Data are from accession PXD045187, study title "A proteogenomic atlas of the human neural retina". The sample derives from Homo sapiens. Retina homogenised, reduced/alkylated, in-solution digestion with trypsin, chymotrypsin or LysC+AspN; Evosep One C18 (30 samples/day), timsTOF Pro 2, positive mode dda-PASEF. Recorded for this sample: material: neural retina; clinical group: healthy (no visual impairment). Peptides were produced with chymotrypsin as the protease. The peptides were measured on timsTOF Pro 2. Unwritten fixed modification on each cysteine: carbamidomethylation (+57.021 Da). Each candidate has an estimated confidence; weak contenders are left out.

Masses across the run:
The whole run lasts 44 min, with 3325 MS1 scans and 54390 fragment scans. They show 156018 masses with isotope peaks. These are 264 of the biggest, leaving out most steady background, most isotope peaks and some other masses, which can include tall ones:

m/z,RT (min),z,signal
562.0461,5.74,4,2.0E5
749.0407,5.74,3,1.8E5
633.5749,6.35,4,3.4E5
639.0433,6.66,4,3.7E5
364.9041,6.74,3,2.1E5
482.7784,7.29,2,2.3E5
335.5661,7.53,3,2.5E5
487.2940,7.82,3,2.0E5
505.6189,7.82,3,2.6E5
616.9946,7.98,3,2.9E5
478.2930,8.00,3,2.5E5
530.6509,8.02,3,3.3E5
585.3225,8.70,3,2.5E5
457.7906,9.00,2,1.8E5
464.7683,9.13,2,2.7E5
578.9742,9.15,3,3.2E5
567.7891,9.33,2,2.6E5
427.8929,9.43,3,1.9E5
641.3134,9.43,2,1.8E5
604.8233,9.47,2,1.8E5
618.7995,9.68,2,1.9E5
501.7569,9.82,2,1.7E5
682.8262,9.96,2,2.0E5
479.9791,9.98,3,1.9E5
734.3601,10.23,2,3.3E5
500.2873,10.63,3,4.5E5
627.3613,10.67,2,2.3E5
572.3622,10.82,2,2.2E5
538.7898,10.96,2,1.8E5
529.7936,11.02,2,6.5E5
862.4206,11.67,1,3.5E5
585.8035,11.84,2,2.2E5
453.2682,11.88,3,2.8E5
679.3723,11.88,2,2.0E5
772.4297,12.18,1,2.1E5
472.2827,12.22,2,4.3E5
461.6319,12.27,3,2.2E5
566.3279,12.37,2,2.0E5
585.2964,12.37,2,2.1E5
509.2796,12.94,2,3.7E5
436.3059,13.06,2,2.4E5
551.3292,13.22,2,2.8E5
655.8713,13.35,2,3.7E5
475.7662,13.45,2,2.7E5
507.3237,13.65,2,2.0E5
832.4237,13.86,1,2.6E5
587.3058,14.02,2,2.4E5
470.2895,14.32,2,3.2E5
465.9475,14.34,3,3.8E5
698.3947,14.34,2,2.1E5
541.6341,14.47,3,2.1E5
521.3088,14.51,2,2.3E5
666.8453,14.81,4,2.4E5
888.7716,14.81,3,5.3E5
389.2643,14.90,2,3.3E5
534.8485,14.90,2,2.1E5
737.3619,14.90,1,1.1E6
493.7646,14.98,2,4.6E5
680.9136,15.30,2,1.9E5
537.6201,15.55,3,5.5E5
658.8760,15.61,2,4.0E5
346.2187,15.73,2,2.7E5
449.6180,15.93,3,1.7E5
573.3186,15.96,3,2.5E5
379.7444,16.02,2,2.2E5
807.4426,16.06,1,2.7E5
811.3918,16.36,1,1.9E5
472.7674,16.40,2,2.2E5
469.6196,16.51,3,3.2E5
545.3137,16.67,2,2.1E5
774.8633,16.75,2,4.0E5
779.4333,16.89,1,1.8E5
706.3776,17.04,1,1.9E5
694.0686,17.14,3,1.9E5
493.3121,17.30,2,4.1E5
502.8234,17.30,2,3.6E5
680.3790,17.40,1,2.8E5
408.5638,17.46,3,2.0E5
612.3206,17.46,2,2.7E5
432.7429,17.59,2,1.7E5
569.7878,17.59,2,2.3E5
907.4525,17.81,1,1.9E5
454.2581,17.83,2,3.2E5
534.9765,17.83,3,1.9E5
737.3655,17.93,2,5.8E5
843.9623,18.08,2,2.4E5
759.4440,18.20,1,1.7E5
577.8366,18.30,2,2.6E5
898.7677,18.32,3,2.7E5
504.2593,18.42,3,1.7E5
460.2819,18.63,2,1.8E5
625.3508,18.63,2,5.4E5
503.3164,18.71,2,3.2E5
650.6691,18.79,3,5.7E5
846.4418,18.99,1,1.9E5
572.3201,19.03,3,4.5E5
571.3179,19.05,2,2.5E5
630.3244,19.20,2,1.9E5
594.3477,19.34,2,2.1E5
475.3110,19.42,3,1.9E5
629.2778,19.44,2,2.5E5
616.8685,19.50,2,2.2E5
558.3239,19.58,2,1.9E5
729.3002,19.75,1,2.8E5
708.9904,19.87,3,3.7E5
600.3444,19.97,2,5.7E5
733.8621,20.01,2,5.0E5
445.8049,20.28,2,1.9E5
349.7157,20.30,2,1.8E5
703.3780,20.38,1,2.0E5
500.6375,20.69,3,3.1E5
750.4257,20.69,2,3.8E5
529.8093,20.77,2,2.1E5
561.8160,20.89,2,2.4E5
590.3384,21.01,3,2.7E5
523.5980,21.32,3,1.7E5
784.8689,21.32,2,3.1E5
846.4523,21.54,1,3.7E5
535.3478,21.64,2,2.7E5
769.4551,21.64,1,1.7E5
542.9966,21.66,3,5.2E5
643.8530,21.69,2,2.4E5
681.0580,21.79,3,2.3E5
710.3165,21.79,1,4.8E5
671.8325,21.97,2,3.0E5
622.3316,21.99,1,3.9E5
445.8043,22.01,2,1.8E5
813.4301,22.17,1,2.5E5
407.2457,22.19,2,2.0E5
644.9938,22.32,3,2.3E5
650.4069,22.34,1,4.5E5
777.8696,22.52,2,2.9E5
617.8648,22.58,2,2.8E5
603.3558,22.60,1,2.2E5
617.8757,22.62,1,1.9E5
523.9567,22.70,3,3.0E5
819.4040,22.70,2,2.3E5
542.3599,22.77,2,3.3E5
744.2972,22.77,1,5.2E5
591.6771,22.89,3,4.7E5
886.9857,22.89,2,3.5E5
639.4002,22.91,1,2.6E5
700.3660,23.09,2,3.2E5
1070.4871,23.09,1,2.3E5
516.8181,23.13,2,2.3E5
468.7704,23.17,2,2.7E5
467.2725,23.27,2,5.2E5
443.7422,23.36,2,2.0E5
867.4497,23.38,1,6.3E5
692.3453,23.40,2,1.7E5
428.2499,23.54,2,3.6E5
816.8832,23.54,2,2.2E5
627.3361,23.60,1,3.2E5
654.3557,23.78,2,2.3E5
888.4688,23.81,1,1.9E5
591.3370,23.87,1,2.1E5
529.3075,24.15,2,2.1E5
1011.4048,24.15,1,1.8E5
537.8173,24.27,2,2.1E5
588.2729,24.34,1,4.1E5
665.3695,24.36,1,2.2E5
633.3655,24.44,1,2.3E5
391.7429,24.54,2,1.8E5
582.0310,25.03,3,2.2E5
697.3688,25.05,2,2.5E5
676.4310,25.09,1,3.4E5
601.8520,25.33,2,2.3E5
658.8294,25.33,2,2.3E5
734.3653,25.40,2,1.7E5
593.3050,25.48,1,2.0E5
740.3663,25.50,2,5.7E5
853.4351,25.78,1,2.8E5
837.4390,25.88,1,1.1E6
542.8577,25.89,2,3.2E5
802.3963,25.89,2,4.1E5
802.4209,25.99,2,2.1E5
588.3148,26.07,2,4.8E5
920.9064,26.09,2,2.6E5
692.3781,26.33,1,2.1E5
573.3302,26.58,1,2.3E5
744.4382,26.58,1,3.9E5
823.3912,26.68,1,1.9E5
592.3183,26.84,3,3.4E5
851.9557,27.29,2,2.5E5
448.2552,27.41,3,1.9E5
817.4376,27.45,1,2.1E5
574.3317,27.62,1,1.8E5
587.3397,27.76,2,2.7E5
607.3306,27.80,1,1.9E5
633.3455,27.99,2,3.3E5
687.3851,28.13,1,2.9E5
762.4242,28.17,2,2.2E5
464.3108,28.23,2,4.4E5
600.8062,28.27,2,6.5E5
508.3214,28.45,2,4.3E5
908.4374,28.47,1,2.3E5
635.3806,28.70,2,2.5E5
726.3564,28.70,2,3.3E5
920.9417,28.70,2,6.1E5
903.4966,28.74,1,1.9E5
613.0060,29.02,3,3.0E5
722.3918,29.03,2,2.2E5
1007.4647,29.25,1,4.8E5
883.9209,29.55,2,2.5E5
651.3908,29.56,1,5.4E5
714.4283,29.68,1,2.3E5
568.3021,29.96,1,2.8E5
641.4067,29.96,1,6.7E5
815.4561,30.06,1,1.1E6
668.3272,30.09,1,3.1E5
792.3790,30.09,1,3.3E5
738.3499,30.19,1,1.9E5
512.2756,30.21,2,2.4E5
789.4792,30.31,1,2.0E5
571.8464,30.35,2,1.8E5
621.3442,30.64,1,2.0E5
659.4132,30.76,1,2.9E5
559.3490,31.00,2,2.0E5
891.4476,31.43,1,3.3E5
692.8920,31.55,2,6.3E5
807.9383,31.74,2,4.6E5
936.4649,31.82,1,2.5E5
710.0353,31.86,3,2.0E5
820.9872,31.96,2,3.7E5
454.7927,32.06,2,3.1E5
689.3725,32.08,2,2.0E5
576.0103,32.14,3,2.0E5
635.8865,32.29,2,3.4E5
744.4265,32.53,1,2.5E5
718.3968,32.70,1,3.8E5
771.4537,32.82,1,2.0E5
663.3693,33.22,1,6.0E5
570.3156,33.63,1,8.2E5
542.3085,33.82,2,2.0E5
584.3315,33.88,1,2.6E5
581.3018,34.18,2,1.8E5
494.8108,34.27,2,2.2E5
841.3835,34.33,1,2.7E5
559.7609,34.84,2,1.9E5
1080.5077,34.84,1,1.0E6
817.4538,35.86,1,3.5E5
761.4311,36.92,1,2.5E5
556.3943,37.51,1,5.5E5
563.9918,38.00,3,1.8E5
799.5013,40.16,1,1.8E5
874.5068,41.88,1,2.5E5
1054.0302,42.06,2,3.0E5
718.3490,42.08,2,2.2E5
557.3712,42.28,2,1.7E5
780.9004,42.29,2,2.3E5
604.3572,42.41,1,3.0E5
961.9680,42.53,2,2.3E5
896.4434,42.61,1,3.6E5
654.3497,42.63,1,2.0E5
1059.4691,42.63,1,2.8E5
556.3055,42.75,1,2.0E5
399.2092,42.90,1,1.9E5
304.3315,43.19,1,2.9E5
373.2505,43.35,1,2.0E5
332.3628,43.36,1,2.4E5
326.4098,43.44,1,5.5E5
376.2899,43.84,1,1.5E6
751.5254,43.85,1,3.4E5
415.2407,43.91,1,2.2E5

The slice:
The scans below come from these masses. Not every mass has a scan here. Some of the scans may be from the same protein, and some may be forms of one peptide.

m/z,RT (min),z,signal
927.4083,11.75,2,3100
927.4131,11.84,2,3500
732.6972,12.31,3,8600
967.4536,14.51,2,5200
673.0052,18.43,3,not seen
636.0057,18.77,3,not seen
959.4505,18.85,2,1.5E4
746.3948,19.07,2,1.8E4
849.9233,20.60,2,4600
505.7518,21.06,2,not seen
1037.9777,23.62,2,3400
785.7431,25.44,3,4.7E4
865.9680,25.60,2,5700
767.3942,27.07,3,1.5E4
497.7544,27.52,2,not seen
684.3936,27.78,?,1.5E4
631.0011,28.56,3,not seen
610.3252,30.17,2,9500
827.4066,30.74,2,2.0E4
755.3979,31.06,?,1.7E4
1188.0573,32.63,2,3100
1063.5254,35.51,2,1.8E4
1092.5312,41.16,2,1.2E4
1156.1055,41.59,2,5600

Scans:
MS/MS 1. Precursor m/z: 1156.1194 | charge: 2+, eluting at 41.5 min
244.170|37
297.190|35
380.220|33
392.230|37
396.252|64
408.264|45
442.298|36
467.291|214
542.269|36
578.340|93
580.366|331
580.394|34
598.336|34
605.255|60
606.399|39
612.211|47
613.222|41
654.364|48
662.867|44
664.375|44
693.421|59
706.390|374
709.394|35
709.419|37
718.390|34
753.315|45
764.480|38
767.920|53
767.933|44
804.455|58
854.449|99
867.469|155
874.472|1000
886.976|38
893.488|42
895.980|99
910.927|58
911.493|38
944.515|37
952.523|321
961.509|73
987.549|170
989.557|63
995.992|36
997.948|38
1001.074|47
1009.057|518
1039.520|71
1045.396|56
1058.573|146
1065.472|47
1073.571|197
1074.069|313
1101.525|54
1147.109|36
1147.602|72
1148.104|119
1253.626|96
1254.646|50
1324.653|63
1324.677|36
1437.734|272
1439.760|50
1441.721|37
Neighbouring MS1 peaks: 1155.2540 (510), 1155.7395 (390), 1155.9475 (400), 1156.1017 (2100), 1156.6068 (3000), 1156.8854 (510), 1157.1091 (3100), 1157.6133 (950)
Fragment matches: {"578.340": "y5", "706.390": "y6 +Q", "874.472": "y8 +PA", "987.549": "y9 +L", "1058.573": "y10 +A", "854.449": "b9", "911.493": "b10 +G", "1039.520": "b11 +Q", "1253.626": "b13 +TI", "1324.677": "b14 +A", "662.867": "b14++", "1437.734": "b15 +L", "767.920": "b16++ +P", "867.469": "b18++ +AQ", "895.980": "b19++ +G", "952.523": "b20++ +L", "1009.057": "b21++ +I", "1073.571": "b22++ +E", "1439.760": "y14-H2O", "893.488": "b10-H2O", "654.364": "b14-NH3++", "886.976": "b19-H2O++", "1147.109": "prec-H2O++", "1147.602": "prec-NH3++", "1074.069": "b22++ iso1", "1148.104": "prec-NH3++ iso1", "1254.646": "b13 iso1"}
Shortlist:
1. RGPGLGSTQGQTIALPAQGLIEF [99%]
From: Transcriptional activator protein Pur-alpha (PURA, Q00577)

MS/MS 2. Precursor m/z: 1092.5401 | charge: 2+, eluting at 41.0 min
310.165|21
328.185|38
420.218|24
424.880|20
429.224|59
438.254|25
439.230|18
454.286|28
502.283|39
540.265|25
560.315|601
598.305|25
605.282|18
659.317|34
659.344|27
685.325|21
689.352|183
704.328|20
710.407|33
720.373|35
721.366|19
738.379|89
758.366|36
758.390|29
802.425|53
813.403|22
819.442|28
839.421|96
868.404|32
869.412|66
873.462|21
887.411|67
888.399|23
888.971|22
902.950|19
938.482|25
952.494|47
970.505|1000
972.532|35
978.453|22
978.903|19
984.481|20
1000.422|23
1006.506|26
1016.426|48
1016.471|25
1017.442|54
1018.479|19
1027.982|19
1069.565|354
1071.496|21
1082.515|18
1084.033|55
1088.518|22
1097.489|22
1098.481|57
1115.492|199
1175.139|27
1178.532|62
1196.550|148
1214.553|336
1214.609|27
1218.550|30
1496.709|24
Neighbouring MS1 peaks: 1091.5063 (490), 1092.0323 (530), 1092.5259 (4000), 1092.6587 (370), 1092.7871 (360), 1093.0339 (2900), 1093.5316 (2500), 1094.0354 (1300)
Fragment matches: {"689.352": "y6", "802.425": "y7 +L", "873.462": "y8 +A", "970.505": "y9 +P", "1069.565": "y10 +V", "758.366": "b7", "887.411": "b8 +E", "1016.426": "b9 +E", "1115.492": "b10 +V", "1214.553": "b11 +V", "952.494": "y9-H2O", "869.412": "b8-H2O", "1097.489": "b10-H2O", "1196.550": "b11-H2O", "1084.033": "prec-NH3++", "328.185": "int. EVV", "888.399": "b8 iso1", "1017.442": "b9 iso1"}
Shortlist:
1. TTEPTEVEEVVPALEPTETL [90%]
From: Bcl-2-like protein 13 (BCL2L13, Q9BXK5)

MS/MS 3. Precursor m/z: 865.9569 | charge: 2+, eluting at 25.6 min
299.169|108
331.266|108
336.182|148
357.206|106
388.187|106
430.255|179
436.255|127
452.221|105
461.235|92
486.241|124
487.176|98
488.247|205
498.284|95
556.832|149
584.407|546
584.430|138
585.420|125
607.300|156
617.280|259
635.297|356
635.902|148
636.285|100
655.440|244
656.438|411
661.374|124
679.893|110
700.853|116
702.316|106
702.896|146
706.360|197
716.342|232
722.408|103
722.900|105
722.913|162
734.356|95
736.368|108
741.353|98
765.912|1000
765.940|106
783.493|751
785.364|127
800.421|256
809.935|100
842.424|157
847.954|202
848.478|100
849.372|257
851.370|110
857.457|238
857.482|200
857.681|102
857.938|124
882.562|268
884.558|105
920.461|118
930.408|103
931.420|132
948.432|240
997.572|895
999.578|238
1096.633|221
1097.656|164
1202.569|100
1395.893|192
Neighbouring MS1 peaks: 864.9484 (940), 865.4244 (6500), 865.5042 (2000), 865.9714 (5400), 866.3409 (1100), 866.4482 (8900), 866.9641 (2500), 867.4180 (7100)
Fragment matches: {"584.407": "y5", "655.440": "y6 +A", "783.493": "y7 +Q", "882.562": "y8 +V", "997.572": "y9 +D", "1096.633": "y10 +V", "722.408": "y13++ +SME", "765.912": "y14++ +S", "635.297": "b6", "734.356": "b7 +V", "849.372": "b8 +D", "948.432": "b9 +V", "700.853": "b13++", "736.368": "b14++ +A", "800.421": "b15++ +K", "617.280": "b6-H2O", "716.342": "b7-H2O", "930.408": "b9-H2O", "706.360": "a7", "920.461": "a9", "857.457": "prec-NH3++", "585.420": "y5 iso1", "722.900": "y13++ iso1", "722.913": "y13++ iso1"}
Shortlist:
1. SLSSMEVDVQAPRAKL [99%]
From: Protein AHNAK2 (AHNAK2, Q8IVF2)

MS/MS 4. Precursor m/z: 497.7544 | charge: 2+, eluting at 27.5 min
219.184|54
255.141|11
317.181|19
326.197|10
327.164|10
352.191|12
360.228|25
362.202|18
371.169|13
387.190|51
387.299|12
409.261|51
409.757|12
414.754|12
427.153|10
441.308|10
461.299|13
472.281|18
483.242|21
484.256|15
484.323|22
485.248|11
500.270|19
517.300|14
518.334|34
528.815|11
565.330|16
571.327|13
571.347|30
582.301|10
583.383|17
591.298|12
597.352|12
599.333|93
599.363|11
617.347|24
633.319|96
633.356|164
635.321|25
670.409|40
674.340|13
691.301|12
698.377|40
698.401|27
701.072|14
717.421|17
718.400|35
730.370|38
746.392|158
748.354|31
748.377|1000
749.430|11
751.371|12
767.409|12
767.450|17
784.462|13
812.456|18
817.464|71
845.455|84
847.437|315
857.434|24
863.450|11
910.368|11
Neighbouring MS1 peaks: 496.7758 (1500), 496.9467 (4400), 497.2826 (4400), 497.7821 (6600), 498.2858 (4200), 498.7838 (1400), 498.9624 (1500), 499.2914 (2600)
Fragment matches: {"362.202": "y3 +LVM", "518.334": "y4 +R", "633.356": "y5 +D", "317.181": "y5++", "748.377": "y6 +D", "847.437": "y7 +V", "633.319": "b5", "746.392": "b6 +L", "845.455": "b7 +V", "730.370": "y6-H2O", "718.400": "a6", "817.464": "a7"}
Shortlist:
1. FVDDRLVM [99%]
From: Protein unc-119 homolog A (UNC119, Q13432)

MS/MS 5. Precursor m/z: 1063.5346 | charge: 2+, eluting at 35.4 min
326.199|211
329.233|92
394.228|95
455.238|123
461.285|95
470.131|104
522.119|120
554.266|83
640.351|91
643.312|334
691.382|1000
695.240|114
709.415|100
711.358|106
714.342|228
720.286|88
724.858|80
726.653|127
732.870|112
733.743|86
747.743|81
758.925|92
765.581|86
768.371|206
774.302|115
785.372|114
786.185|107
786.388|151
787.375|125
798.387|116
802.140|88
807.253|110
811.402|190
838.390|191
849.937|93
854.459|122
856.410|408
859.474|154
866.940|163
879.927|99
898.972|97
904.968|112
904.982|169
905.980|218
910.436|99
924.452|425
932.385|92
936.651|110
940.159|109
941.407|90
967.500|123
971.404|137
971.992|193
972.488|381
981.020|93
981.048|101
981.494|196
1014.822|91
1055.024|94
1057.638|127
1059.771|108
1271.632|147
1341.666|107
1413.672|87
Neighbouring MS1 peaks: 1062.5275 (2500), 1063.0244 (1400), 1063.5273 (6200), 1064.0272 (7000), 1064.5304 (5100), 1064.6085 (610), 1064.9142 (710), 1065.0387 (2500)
Fragment matches: {"691.382": "y6", "1341.666": "y13", "904.982": "y18++", "643.312": "b6", "714.342": "b7 +A", "785.372": "b8 +A", "856.410": "b9 +A", "866.940": "b18++", "924.452": "b19++ +D", "981.020": "b20++ +L", "838.390": "b9-H2O", "971.992": "b20-H2O++", "972.488": "b20-NH3++", "1055.024": "prec-NH3++"}
Shortlist:
1. ESTPEVAAAPKPDAAPSIDLF [90%]
From: Clathrin coat assembly protein AP180 (SNAP91, O60641)

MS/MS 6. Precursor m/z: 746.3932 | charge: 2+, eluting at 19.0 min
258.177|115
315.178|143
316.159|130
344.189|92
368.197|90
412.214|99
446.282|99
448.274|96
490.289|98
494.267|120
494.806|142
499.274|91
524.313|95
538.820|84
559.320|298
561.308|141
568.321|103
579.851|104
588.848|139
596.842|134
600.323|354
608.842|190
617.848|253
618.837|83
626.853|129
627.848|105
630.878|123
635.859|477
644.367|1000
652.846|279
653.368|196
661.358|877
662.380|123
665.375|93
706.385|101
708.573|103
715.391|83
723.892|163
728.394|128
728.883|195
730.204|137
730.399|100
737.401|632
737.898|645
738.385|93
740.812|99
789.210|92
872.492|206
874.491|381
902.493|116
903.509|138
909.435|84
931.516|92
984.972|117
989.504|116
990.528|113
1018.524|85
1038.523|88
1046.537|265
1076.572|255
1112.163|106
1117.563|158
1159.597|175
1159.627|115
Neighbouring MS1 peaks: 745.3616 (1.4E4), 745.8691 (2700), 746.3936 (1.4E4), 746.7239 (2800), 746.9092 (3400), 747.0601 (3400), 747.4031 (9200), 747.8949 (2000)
Fragment matches: {"1076.572": "y9", "617.848": "y11++ +GT", "661.358": "y12++ +S", "315.178": "b4", "874.491": "b9", "931.516": "b10 +G", "1046.537": "b11 +D", "1159.627": "b12 +L", "644.367": "b13++ +Q", "1159.597": "y10-H2O", "608.842": "y11-H2O++", "652.846": "y12-NH3++", "728.394": "b8-H2O", "635.859": "b13-NH3++", "737.401": "prec-H2O++", "737.898": "prec-NH3++"}
Shortlist:
1. GISGTTTKKGDLQW [99%]
From: Clathrin coat assembly protein AP180 (SNAP91, O60641)

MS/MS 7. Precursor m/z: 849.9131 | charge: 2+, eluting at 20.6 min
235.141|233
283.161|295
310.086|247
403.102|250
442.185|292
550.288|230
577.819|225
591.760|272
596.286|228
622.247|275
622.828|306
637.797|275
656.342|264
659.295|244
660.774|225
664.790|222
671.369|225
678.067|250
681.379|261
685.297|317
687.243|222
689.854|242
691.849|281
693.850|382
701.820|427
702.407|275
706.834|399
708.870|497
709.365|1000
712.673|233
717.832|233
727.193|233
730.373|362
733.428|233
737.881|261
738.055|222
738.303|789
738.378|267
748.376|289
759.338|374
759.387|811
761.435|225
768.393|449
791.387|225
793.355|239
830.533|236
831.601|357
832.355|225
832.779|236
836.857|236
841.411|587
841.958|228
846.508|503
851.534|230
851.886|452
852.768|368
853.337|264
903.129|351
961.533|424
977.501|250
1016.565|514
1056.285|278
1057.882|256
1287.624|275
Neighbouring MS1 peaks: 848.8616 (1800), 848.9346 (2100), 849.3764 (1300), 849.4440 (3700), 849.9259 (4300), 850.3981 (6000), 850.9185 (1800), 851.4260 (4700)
Fragment matches: {"738.303": "y6", "853.337": "y7 +D", "768.393": "y13++", "733.428": "b6", "846.508": "b7 +L", "961.533": "b8 +D", "1287.624": "b11 +PDN", "708.870": "b12++ +E", "759.387": "b13++ +T", "841.411": "prec-NH3++"}
Shortlist:
1. YKKALELDPDNETY [99%]
From: Small glutamine-rich tetratricopeptide repeat-containing protein alpha (SGTA, O43765)

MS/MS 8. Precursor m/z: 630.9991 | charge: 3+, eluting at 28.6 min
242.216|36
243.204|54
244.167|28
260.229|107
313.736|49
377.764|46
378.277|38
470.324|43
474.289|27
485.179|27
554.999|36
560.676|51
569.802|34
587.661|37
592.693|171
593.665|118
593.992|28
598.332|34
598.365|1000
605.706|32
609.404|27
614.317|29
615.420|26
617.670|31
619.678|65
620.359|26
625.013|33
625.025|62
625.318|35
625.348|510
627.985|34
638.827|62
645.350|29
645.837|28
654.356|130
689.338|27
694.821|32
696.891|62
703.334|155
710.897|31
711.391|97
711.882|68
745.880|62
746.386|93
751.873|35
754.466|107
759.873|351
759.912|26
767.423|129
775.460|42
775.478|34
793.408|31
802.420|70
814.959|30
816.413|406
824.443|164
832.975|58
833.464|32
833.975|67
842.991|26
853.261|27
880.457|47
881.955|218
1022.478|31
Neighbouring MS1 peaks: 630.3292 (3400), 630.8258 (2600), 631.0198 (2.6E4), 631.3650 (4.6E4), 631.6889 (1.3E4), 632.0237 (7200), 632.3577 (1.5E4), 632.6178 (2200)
Fragment matches: {"615.420": "y5", "711.391": "y11++", "824.443": "y13++ +II", "881.955": "y14++ +D", "754.466": "b6", "638.827": "b10++", "703.334": "b11++ +E", "759.873": "b12++ +I", "816.413": "b13++ +I", "880.457": "b14++ +K", "598.365": "y5-NH3", "1022.478": "y8-H2O", "775.460": "y13-H3PO4++", "832.975": "y14-H3PO4++", "654.356": "b11-H3PO4++", "694.821": "b11-NH3++", "710.897": "b12-H3PO4++", "767.423": "b13-H3PO4++", "598.332": "prec-H3PO4+++", "625.013": "prec-H2O+++", "625.318": "prec-NH3+++", "711.882": "y11++ iso1", "833.464": "y14-H3PO4++ iso1"}
Shortlist:
1. KDIIRQPS(+79.97)EEEIIKL [95%]
From: Astrocytic phosphoprotein PEA-15 (PEA15, Q15121)

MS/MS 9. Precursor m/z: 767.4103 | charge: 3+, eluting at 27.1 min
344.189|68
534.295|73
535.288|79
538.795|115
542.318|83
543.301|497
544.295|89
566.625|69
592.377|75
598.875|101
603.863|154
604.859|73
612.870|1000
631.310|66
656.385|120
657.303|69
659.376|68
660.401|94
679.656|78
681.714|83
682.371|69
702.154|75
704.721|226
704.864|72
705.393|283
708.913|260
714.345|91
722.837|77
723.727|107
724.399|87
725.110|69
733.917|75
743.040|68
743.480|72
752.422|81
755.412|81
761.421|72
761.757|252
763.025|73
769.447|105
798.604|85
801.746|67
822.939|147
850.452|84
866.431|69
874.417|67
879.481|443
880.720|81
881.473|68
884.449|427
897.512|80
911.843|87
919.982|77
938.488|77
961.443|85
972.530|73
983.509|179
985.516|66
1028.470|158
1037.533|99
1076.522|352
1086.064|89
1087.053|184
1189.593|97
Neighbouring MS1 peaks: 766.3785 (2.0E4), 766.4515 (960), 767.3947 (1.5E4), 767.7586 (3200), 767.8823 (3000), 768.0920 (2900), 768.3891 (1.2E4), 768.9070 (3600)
Fragment matches: {"543.301": "y6", "656.385": "y7 +L", "850.452": "y9 +GH", "1076.522": "y11 +PE", "538.795": "y11++", "1189.593": "y12 +L", "659.376": "y13++ +K", "708.913": "y14++ +V", "542.318": "b5", "769.447": "b7 +QV", "884.449": "b8 +D", "983.509": "b9 +V", "612.870": "b11++ +KL", "822.939": "b15++", "879.481": "b16++ +L", "961.443": "y10-H2O", "752.422": "b7-NH3", "866.431": "b8-H2O", "603.863": "b11-H2O++", "761.421": "prec-H2O+++", "761.757": "prec-NH3+++"}
Shortlist:
1. KVQADQVDVKLPEGHLPEGAGL [90%]
From: Protein AHNAK2 (AHNAK2, Q8IVF2)

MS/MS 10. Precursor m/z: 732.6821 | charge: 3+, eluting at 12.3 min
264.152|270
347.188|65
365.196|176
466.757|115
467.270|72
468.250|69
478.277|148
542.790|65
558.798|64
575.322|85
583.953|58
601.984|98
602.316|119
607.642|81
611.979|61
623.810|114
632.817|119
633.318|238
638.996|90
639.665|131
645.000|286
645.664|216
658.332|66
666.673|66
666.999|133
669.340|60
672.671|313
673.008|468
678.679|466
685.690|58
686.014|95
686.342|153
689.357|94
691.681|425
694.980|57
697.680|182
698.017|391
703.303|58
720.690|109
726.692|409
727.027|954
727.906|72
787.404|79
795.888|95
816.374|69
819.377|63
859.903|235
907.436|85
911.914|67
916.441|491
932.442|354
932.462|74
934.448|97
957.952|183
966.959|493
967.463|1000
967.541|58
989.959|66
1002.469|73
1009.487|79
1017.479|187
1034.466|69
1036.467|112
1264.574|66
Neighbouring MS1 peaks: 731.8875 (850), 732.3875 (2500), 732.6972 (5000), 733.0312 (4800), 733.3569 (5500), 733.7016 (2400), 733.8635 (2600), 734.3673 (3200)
Fragment matches: {"1264.574": "y12", "632.817": "y12++", "689.357": "y13++ +I", "1034.466": "y19++", "819.377": "b7", "932.442": "b8 +I", "859.903": "b15++", "916.441": "b16++ +I", "966.959": "b17++ +T", "1017.479": "b18++ +T", "934.448": "y9-NH3", "623.810": "y12-H2O++", "686.342": "b6-H2O", "907.436": "b16-H2O++", "957.952": "b17-H2O++", "726.692": "prec-H2O+++", "727.027": "prec-NH3+++", "967.463": "b17++ iso1"}
Shortlist:
1. KSACKEDIPSEKSEEITTGS [90%]
From: Astrocytic phosphoprotein PEA-15 (PEA15, Q15121)

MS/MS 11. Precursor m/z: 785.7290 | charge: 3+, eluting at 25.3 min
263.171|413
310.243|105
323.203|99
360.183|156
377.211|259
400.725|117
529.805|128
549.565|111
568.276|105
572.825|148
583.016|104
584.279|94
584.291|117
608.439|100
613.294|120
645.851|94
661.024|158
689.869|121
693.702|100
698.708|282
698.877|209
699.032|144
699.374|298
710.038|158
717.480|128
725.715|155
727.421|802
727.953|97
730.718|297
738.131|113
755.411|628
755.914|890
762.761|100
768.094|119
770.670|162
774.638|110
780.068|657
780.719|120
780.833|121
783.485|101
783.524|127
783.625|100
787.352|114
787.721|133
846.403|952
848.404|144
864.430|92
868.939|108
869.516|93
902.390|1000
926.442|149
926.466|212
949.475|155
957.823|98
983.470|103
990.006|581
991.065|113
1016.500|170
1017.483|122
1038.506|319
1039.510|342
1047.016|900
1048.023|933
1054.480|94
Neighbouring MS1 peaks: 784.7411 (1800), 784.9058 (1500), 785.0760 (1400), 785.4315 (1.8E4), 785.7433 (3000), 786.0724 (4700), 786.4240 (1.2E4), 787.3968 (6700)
Fragment matches: {"846.403": "y7", "1016.500": "y9 +GI", "572.825": "y10++ +K", "727.421": "y13++ +PLV", "787.352": "b7", "902.390": "b8 +D", "698.877": "b13++", "755.411": "b14++ +I", "990.006": "b18++", "1047.016": "b19++ +N", "868.939": "y16-H2O++", "584.279": "b5-NH3", "689.869": "b13-H2O++", "1038.506": "b19-NH3++", "780.068": "prec-NH3+++", "699.374": "b13++ iso1", "755.914": "b14++ iso1"}
Shortlist:
1. VEERSGEDPLVKGIPEDKNPF [90%]
From: Guanine nucleotide-binding protein G(T) subunit gamma-T1 (GNGT1, P63211)

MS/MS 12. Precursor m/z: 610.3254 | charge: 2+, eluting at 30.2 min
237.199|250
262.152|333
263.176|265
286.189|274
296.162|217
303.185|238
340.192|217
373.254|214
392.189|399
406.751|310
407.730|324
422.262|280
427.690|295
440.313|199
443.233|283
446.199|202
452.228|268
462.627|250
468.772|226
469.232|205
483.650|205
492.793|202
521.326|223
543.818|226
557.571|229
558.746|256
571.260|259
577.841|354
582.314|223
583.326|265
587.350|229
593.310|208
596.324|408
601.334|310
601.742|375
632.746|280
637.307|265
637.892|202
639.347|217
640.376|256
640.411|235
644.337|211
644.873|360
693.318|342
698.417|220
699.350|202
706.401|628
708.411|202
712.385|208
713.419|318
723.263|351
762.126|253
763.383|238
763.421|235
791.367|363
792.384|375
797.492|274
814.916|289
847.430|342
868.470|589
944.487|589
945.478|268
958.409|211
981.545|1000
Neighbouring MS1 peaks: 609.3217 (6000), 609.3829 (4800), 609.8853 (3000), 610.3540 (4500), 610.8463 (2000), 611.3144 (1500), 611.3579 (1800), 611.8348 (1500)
Fragment matches: {"637.307": "y8", "847.430": "y10 +PL", "944.487": "y11 +P", "640.376": "b6", "868.470": "b10", "981.545": "b11 +I", "340.192": "b7-H2O++", "601.334": "prec-H2O++", "945.478": "y11 iso1"}
Shortlist:
1. KFPPLGGGGGIGY [99%]
From: Splicing factor, proline- and glutamine-rich (SFPQ, P23246)

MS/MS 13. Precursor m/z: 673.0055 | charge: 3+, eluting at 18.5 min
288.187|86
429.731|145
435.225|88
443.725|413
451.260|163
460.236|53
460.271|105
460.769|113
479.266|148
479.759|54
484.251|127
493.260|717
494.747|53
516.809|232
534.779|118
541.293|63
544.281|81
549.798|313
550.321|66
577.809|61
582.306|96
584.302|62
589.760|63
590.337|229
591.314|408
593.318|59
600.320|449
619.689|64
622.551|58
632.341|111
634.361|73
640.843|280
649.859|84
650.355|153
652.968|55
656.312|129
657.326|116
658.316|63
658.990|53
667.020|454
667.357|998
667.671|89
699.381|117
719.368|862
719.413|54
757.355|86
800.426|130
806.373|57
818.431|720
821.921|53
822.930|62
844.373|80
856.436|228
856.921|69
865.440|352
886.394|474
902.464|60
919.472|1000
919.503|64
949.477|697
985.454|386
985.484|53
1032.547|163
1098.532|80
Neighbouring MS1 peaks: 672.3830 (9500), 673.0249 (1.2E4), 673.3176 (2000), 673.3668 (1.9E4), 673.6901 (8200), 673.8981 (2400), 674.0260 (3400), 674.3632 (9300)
Fragment matches: {"590.337": "y6", "719.368": "y7 +E", "818.431": "y8 +V", "919.472": "y9 +T", "460.236": "y9++", "1032.547": "y10 +I", "541.293": "b5", "656.312": "b6 +D", "757.355": "b7 +T", "886.394": "b8 +E", "985.454": "b9 +V", "1098.532": "b10 +I", "549.798": "b10++", "600.320": "b11++ +T", "649.859": "b12++ +V", "821.921": "b15++ +EKS", "865.440": "b16++ +S", "949.477": "b18++ +PA", "800.426": "y8-H2O", "902.464": "y9-NH3", "591.314": "b11-H2O++", "640.843": "b12-H2O++", "856.436": "b16-H2O++", "856.921": "b16-NH3++", "667.020": "prec-H2O+++", "667.357": "prec-NH3+++", "484.251": "int. TREP"}
Shortlist:
1. GTREPDTEVITVEKSSPAT [99%]
From: Bcl-2-like protein 13 (BCL2L13, Q9BXK5)

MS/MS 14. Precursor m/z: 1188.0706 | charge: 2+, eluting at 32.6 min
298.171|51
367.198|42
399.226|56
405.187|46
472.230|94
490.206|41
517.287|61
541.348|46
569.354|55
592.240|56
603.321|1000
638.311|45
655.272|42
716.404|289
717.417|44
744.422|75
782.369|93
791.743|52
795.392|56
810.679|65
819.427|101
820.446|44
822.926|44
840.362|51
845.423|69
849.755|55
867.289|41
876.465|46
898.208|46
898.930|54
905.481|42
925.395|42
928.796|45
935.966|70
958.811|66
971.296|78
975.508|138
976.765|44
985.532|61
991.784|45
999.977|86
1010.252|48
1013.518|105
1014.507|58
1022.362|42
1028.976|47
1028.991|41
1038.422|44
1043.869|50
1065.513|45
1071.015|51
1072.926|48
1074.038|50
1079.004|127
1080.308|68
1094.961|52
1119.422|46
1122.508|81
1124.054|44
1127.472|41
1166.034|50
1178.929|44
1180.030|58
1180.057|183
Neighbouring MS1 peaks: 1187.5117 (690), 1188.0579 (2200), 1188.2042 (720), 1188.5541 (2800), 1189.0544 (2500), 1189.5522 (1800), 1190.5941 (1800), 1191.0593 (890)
Fragment matches: {"603.321": "y6", "716.404": "y7 +L", "845.423": "y8 +E", "1013.518": "y10 +PA", "541.348": "b5", "819.427": "b7 +DY", "876.465": "b8 +G", "975.508": "b9 +V", "999.977": "b18++", "1079.004": "b20++ +GT", "1122.508": "b21++ +S", "717.417": "y7 iso1", "1014.507": "y10 iso1"}
Shortlist:
1. AKLIDDYGVEEEPAELPEGTSL [99%]
From: Transcriptional activator protein Pur-alpha (PURA, Q00577)

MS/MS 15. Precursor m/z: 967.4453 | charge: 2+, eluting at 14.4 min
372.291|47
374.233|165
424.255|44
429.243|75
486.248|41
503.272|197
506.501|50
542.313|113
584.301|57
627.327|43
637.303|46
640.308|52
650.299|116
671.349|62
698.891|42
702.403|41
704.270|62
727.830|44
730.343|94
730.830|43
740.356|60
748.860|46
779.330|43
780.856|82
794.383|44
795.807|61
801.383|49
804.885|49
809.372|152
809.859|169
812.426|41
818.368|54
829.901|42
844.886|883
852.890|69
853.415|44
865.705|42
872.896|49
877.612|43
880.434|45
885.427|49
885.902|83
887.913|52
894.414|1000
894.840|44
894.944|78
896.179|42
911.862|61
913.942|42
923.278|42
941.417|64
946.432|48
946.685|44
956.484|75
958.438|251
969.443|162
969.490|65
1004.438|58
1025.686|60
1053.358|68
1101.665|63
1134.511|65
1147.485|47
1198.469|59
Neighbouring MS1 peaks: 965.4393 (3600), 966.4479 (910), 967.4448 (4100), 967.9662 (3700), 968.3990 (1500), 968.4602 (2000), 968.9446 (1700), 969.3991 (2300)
Fragment matches: {"650.299": "y6", "779.330": "y7 +E", "1134.511": "y10 +RQA", "852.890": "y15++", "542.313": "b5", "671.349": "b6 +E", "956.484": "b8 +ER", "780.856": "b13++", "809.372": "b14++ +G", "844.886": "b15++ +A", "894.414": "b16++ +V", "885.427": "b16-H2O++", "885.902": "b16-NH3++", "958.438": "prec-H2O++"}
Shortlist:
1. TQAQLEERQAEM(+15.99)EGAVQ [99%]
From: Caveolae-associated protein 1 (CAVIN1, Q6NZI2)

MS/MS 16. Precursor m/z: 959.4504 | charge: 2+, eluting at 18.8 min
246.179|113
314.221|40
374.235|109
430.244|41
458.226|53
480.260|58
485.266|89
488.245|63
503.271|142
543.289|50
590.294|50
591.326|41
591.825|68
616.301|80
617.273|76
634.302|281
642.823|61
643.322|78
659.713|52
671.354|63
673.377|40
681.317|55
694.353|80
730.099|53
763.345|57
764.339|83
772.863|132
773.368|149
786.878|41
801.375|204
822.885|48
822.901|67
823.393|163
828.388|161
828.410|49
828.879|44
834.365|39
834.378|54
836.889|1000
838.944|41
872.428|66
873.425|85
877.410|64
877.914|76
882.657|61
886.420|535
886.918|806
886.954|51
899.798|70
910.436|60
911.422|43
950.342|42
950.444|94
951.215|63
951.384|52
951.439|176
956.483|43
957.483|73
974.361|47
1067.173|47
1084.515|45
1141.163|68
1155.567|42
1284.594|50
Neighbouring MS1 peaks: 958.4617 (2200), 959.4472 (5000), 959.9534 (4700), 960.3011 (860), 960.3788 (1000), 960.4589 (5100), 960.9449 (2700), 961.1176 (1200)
Compared with scan 15, the neutral mass is about 15.99 Da lighter. Shared peaks include that scan's b6 and b8. Moved by the same mass, divided by the ion's charge: scan 15's b13++ to 772.863, b14++ to 801.375, b15++ to 836.889, b16++ to 886.420, y6 to 634.302.
Fragment matches: {"634.302": "y6", "763.345": "y7 +E", "834.365": "y8 +A", "671.354": "b6", "956.483": "b8 +ER", "1084.515": "b9 +Q", "1155.567": "b10 +A", "1284.594": "b11 +E", "642.823": "b11++", "772.863": "b13++ +ME", "801.375": "b14++ +G", "836.889": "b15++ +A", "886.420": "b16++ +V", "616.301": "y6-H2O", "617.273": "y6-NH3", "764.339": "b13-NH3++", "828.388": "b15-NH3++", "877.410": "b16-H2O++", "877.914": "b16-NH3++", "950.444": "prec-H2O++", "643.322": "b11++ iso1", "773.368": "b13++ iso1", "828.879": "b15-NH3++ iso1", "886.918": "b16++ iso1"}
Shortlist:
1. TQAQLEERQAEMEGAVQ [99%]
From: Caveolae-associated protein 1 (CAVIN1, Q6NZI2)

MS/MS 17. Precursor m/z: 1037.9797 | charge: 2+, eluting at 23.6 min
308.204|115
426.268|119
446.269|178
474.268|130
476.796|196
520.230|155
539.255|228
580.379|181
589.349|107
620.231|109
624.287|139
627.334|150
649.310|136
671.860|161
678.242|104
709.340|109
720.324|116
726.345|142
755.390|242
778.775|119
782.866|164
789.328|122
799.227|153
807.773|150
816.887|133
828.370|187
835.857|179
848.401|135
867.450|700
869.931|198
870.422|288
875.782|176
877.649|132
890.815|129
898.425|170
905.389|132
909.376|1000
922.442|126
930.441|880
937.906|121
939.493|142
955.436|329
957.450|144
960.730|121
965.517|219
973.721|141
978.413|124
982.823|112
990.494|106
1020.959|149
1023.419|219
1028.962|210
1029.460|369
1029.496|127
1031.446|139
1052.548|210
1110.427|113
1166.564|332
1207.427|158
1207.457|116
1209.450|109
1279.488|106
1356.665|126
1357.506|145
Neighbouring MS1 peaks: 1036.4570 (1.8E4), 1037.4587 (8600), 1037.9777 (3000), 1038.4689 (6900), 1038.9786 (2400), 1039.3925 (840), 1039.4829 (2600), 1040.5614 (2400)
Fragment matches: {"909.376": "y9", "1023.419": "y10 +N", "1110.427": "y11 +S", "930.441": "y19++", "755.390": "b8", "965.517": "b10 +PI", "1052.548": "b11 +S", "1166.564": "b12 +N", "726.345": "b15++ +PGM", "869.931": "b18++ +SEA", "898.425": "b19++ +G", "955.436": "b20++ +N", "474.268": "b10-H2O++", "1028.962": "prec-H2O++", "1029.460": "prec-NH3++", "870.422": "b18++ iso1"}
Shortlist:
1. SQPSAGRAPISNPGMSEAGNF [90%]
From: Replication protein A 32 kDa subunit (RPA2, P15927)

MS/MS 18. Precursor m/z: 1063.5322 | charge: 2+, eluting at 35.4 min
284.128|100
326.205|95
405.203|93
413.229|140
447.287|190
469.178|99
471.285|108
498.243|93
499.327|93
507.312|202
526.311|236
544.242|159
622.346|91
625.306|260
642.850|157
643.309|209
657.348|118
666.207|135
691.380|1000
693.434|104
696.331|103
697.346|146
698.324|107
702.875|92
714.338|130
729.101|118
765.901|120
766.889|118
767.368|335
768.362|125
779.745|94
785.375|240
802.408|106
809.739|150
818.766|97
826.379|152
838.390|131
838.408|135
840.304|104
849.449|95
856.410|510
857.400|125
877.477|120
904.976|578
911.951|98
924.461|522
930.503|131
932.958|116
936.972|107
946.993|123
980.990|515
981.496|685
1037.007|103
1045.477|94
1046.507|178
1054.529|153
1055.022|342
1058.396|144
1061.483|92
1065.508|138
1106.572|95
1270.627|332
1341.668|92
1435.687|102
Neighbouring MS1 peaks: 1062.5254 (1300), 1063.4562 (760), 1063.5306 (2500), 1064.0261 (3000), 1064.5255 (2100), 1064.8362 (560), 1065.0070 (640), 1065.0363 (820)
Same precursor as scan 5 and at about the same time. Shared peaks include scan 5's b6, b7, b8, b9, b19++, y6, y13 and y18++.
Fragment matches: {"691.380": "y6", "1270.627": "y12", "1341.668": "y13 +A", "904.976": "y18++", "544.242": "b5", "643.309": "b6 +V", "714.338": "b7 +A", "785.375": "b8 +A", "856.410": "b9 +A", "1435.687": "b15", "766.889": "b16++ +P", "924.461": "b19++ +SID", "980.990": "b20++ +L", "946.993": "y19-NH3++", "625.306": "b6-H2O", "696.331": "b7-H2O", "767.368": "b8-H2O", "838.390": "b9-H2O", "1054.529": "prec-H2O++", "1055.022": "prec-NH3++", "284.128": "int. PDA", "768.362": "b8-H2O iso1", "857.400": "b9 iso1", "981.496": "b20++ iso1"}
Shortlist:
1. ESTPEVAAAPKPDAAPSIDLF [99%]
From: Clathrin coat assembly protein AP180 (SNAP91, O60641)

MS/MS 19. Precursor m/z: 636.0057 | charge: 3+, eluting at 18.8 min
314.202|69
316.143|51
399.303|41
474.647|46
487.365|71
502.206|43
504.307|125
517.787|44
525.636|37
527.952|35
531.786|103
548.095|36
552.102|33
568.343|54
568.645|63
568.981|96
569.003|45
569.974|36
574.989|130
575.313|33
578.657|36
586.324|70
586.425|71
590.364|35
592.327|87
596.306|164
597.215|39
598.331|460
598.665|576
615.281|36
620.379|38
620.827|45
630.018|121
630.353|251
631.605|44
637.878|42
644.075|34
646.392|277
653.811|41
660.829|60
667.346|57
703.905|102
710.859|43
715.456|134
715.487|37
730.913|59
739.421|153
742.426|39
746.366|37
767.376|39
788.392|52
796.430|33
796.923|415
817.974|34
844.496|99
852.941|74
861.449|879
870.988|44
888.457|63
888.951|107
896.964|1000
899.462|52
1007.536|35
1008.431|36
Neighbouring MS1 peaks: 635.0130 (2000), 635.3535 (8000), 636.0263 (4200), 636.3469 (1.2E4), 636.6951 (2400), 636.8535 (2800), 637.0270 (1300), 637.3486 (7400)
Fragment matches: {"586.425": "y5", "715.456": "y6 +E", "844.496": "y7 +E", "1007.536": "y8 +Y", "568.343": "y9++ +K", "646.392": "y10++ +R", "703.905": "y11++ +D", "739.421": "y12++ +A", "796.923": "y13++ +D", "861.449": "y14++ +E", "896.964": "y15++ +A", "615.281": "b6", "899.462": "b8 +RK", "531.786": "b9++ +Y", "596.306": "b10++ +E", "660.829": "b11++ +E", "637.878": "y10-NH3++", "730.913": "y12-NH3++", "788.392": "y13-NH3++", "852.941": "y14-NH3++", "888.457": "y15-NH3++", "630.018": "prec-H2O+++", "630.353": "prec-NH3+++", "888.951": "y15-NH3++ iso1"}
Shortlist:
1. IAEDADRKYEEVARKL [99%]
From: Tropomyosin alpha-1 chain (TPM1, P09493)

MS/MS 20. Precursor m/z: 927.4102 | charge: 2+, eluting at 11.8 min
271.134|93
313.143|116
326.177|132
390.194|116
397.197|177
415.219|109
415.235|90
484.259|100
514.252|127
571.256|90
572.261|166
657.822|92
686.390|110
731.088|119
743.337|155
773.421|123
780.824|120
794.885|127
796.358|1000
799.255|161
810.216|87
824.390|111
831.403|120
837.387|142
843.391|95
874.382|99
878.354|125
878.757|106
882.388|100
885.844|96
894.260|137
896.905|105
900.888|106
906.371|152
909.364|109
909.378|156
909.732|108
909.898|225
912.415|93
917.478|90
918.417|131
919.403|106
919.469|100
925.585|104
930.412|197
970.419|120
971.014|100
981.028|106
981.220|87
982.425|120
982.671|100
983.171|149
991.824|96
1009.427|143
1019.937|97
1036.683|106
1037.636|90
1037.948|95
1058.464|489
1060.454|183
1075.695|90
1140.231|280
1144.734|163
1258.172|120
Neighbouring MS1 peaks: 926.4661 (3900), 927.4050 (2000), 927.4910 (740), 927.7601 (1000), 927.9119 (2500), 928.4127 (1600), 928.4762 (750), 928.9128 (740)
Fragment matches: {"571.256": "y6", "796.358": "y8 +PQ", "843.391": "b8", "930.412": "b9 +S", "1058.464": "b10 +Q", "906.371": "y9-H2O", "397.197": "b4-H2O", "912.415": "b9-H2O", "918.417": "prec-H2O++"}
Shortlist:
1. DGNKPTETSQPQSSTGGY [60%]
From: RNA-binding protein EWS (EWSR1, Q01844), if the peptide is right

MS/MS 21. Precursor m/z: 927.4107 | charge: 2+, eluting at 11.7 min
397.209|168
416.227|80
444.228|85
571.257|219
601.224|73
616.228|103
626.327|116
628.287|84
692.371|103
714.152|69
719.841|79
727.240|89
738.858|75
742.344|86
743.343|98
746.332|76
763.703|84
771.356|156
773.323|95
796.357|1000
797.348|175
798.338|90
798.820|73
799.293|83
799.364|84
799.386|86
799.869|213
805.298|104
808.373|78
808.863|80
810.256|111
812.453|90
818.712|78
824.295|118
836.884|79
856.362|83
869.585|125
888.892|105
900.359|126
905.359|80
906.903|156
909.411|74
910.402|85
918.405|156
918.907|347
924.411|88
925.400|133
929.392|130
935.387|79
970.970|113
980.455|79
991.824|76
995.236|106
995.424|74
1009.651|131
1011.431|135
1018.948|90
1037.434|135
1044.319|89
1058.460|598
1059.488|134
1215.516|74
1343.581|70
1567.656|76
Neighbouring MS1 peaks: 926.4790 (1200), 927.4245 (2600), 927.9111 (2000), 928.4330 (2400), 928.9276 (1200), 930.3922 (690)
Fragment matches: {"796.357": "y8", "924.411": "y9 +Q", "1011.431": "y10 +S", "742.344": "b7", "808.373": "b16++", "836.884": "b17++ +G", "771.356": "b15-NH3++", "799.364": "b16-H2O++", "799.869": "b16-NH3++", "918.405": "prec-H2O++", "918.907": "prec-NH3++", "797.348": "y8 iso1", "798.338": "y8 iso2", "808.863": "b16++ iso1"}
Shortlist:
1. DGNKPTETSQPQSSTGGY [90%]
From: RNA-binding protein EWS (EWSR1, Q01844)

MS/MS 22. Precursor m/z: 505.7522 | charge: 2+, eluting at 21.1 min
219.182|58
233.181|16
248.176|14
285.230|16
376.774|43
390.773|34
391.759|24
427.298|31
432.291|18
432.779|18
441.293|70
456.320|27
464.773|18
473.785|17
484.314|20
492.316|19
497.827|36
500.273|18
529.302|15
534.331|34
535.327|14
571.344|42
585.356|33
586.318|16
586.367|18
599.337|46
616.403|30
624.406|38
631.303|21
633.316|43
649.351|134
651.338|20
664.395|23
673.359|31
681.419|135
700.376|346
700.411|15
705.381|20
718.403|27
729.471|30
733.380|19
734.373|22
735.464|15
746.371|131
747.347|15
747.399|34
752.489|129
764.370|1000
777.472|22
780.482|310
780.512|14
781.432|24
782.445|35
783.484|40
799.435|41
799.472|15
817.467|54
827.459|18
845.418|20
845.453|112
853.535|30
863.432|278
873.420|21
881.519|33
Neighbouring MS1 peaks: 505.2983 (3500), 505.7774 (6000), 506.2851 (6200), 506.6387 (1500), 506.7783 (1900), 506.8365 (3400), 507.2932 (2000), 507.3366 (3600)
Against scan 4, this peptide measures about 16.00 Da heavier. The peaks in common include that scan's b5 and b7. Shifted by that mass: scan 4's y4 to 534.331, y5 to 649.351, y6 to 764.370, y7 to 863.432.
Fragment matches: {"534.331": "y4", "649.351": "y5 +D", "764.370": "y6 +D", "863.432": "y7 +V", "633.316": "b5", "746.371": "b6 +L", "845.453": "b7 +V", "631.303": "y5-H2O", "700.376": "y6-CH4SO", "747.347": "y6-NH3", "799.435": "y7-CH4SO", "845.418": "y7-H2O", "827.459": "b7-H2O", "718.403": "a6", "817.467": "a7", "535.327": "y4 iso1"}
Shortlist:
1. FVDDRLVM(+15.99) [99%]
From: Protein unc-119 homolog A (UNC119, Q13432)

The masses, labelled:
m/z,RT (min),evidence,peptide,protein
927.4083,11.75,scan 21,DGNKPTETSQPQSSTGGY,EWSR1
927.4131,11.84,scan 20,DGNKPTETSQPQSSTGGY (uncertain),"EWSR1, if the peptide is right"
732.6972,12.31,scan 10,KSACKEDIPSEKSEEITTGS,PEA15
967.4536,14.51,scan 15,TQAQLEERQAEM(+15.99)EGAVQ,CAVIN1
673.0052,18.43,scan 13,GTREPDTEVITVEKSSPAT,BCL2L13
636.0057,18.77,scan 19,IAEDADRKYEEVARKL,TPM1
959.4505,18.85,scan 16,TQAQLEERQAEMEGAVQ,CAVIN1
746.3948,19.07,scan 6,GISGTTTKKGDLQW,SNAP91
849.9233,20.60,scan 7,YKKALELDPDNETY,SGTA
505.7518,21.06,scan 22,FVDDRLVM(+15.99),UNC119
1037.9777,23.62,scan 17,SQPSAGRAPISNPGMSEAGNF,RPA2
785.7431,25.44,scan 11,VEERSGEDPLVKGIPEDKNPF,GNGT1
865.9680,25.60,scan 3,SLSSMEVDVQAPRAKL,AHNAK2
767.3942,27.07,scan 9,KVQADQVDVKLPEGHLPEGAGL,AHNAK2
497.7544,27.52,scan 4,FVDDRLVM,UNC119
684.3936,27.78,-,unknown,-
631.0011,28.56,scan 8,KDIIRQPS(+79.97)EEEIIKL,PEA15
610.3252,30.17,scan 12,KFPPLGGGGGIGY,SFPQ
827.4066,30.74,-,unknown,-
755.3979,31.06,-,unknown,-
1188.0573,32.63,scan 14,AKLIDDYGVEEEPAELPEGTSL,PURA
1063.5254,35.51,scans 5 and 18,ESTPEVAAAPKPDAAPSIDLF,SNAP91
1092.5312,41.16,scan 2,TTEPTEVEEVVPALEPTETL,BCL2L13
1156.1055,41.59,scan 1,RGPGLGSTQGQTIALPAQGLIEF,PURA

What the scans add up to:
- Scans 1 and 14: 2 peptides of Transcriptional activator protein Pur-alpha (PURA, Q00577). These scans cover residues 176-198 and 203-224 of its 322 residues.
- Scans 2 and 13: 2 peptides of Bcl-2-like protein 13 (BCL2L13, Q9BXK5). These scans cover residues 356-374 and 389-408 of its 485 residues.
- Scans 3 and 9: 2 peptides of Protein AHNAK2 (AHNAK2, Q8IVF2). These scans cover residues 795-810 and 1056-1077 of its 5795 residues.
- Scans 5, 6 and 18: 2 peptides of Clathrin coat assembly protein AP180 (SNAP91, O60641). These scans cover residues 569-589 and 769-782 of its 907 residues.
- Scans 8 and 10: 2 peptides of Astrocytic phosphoprotein PEA-15 (PEA15, Q15121). These scans cover residues 24-43 and 109-123 of its 130 residues.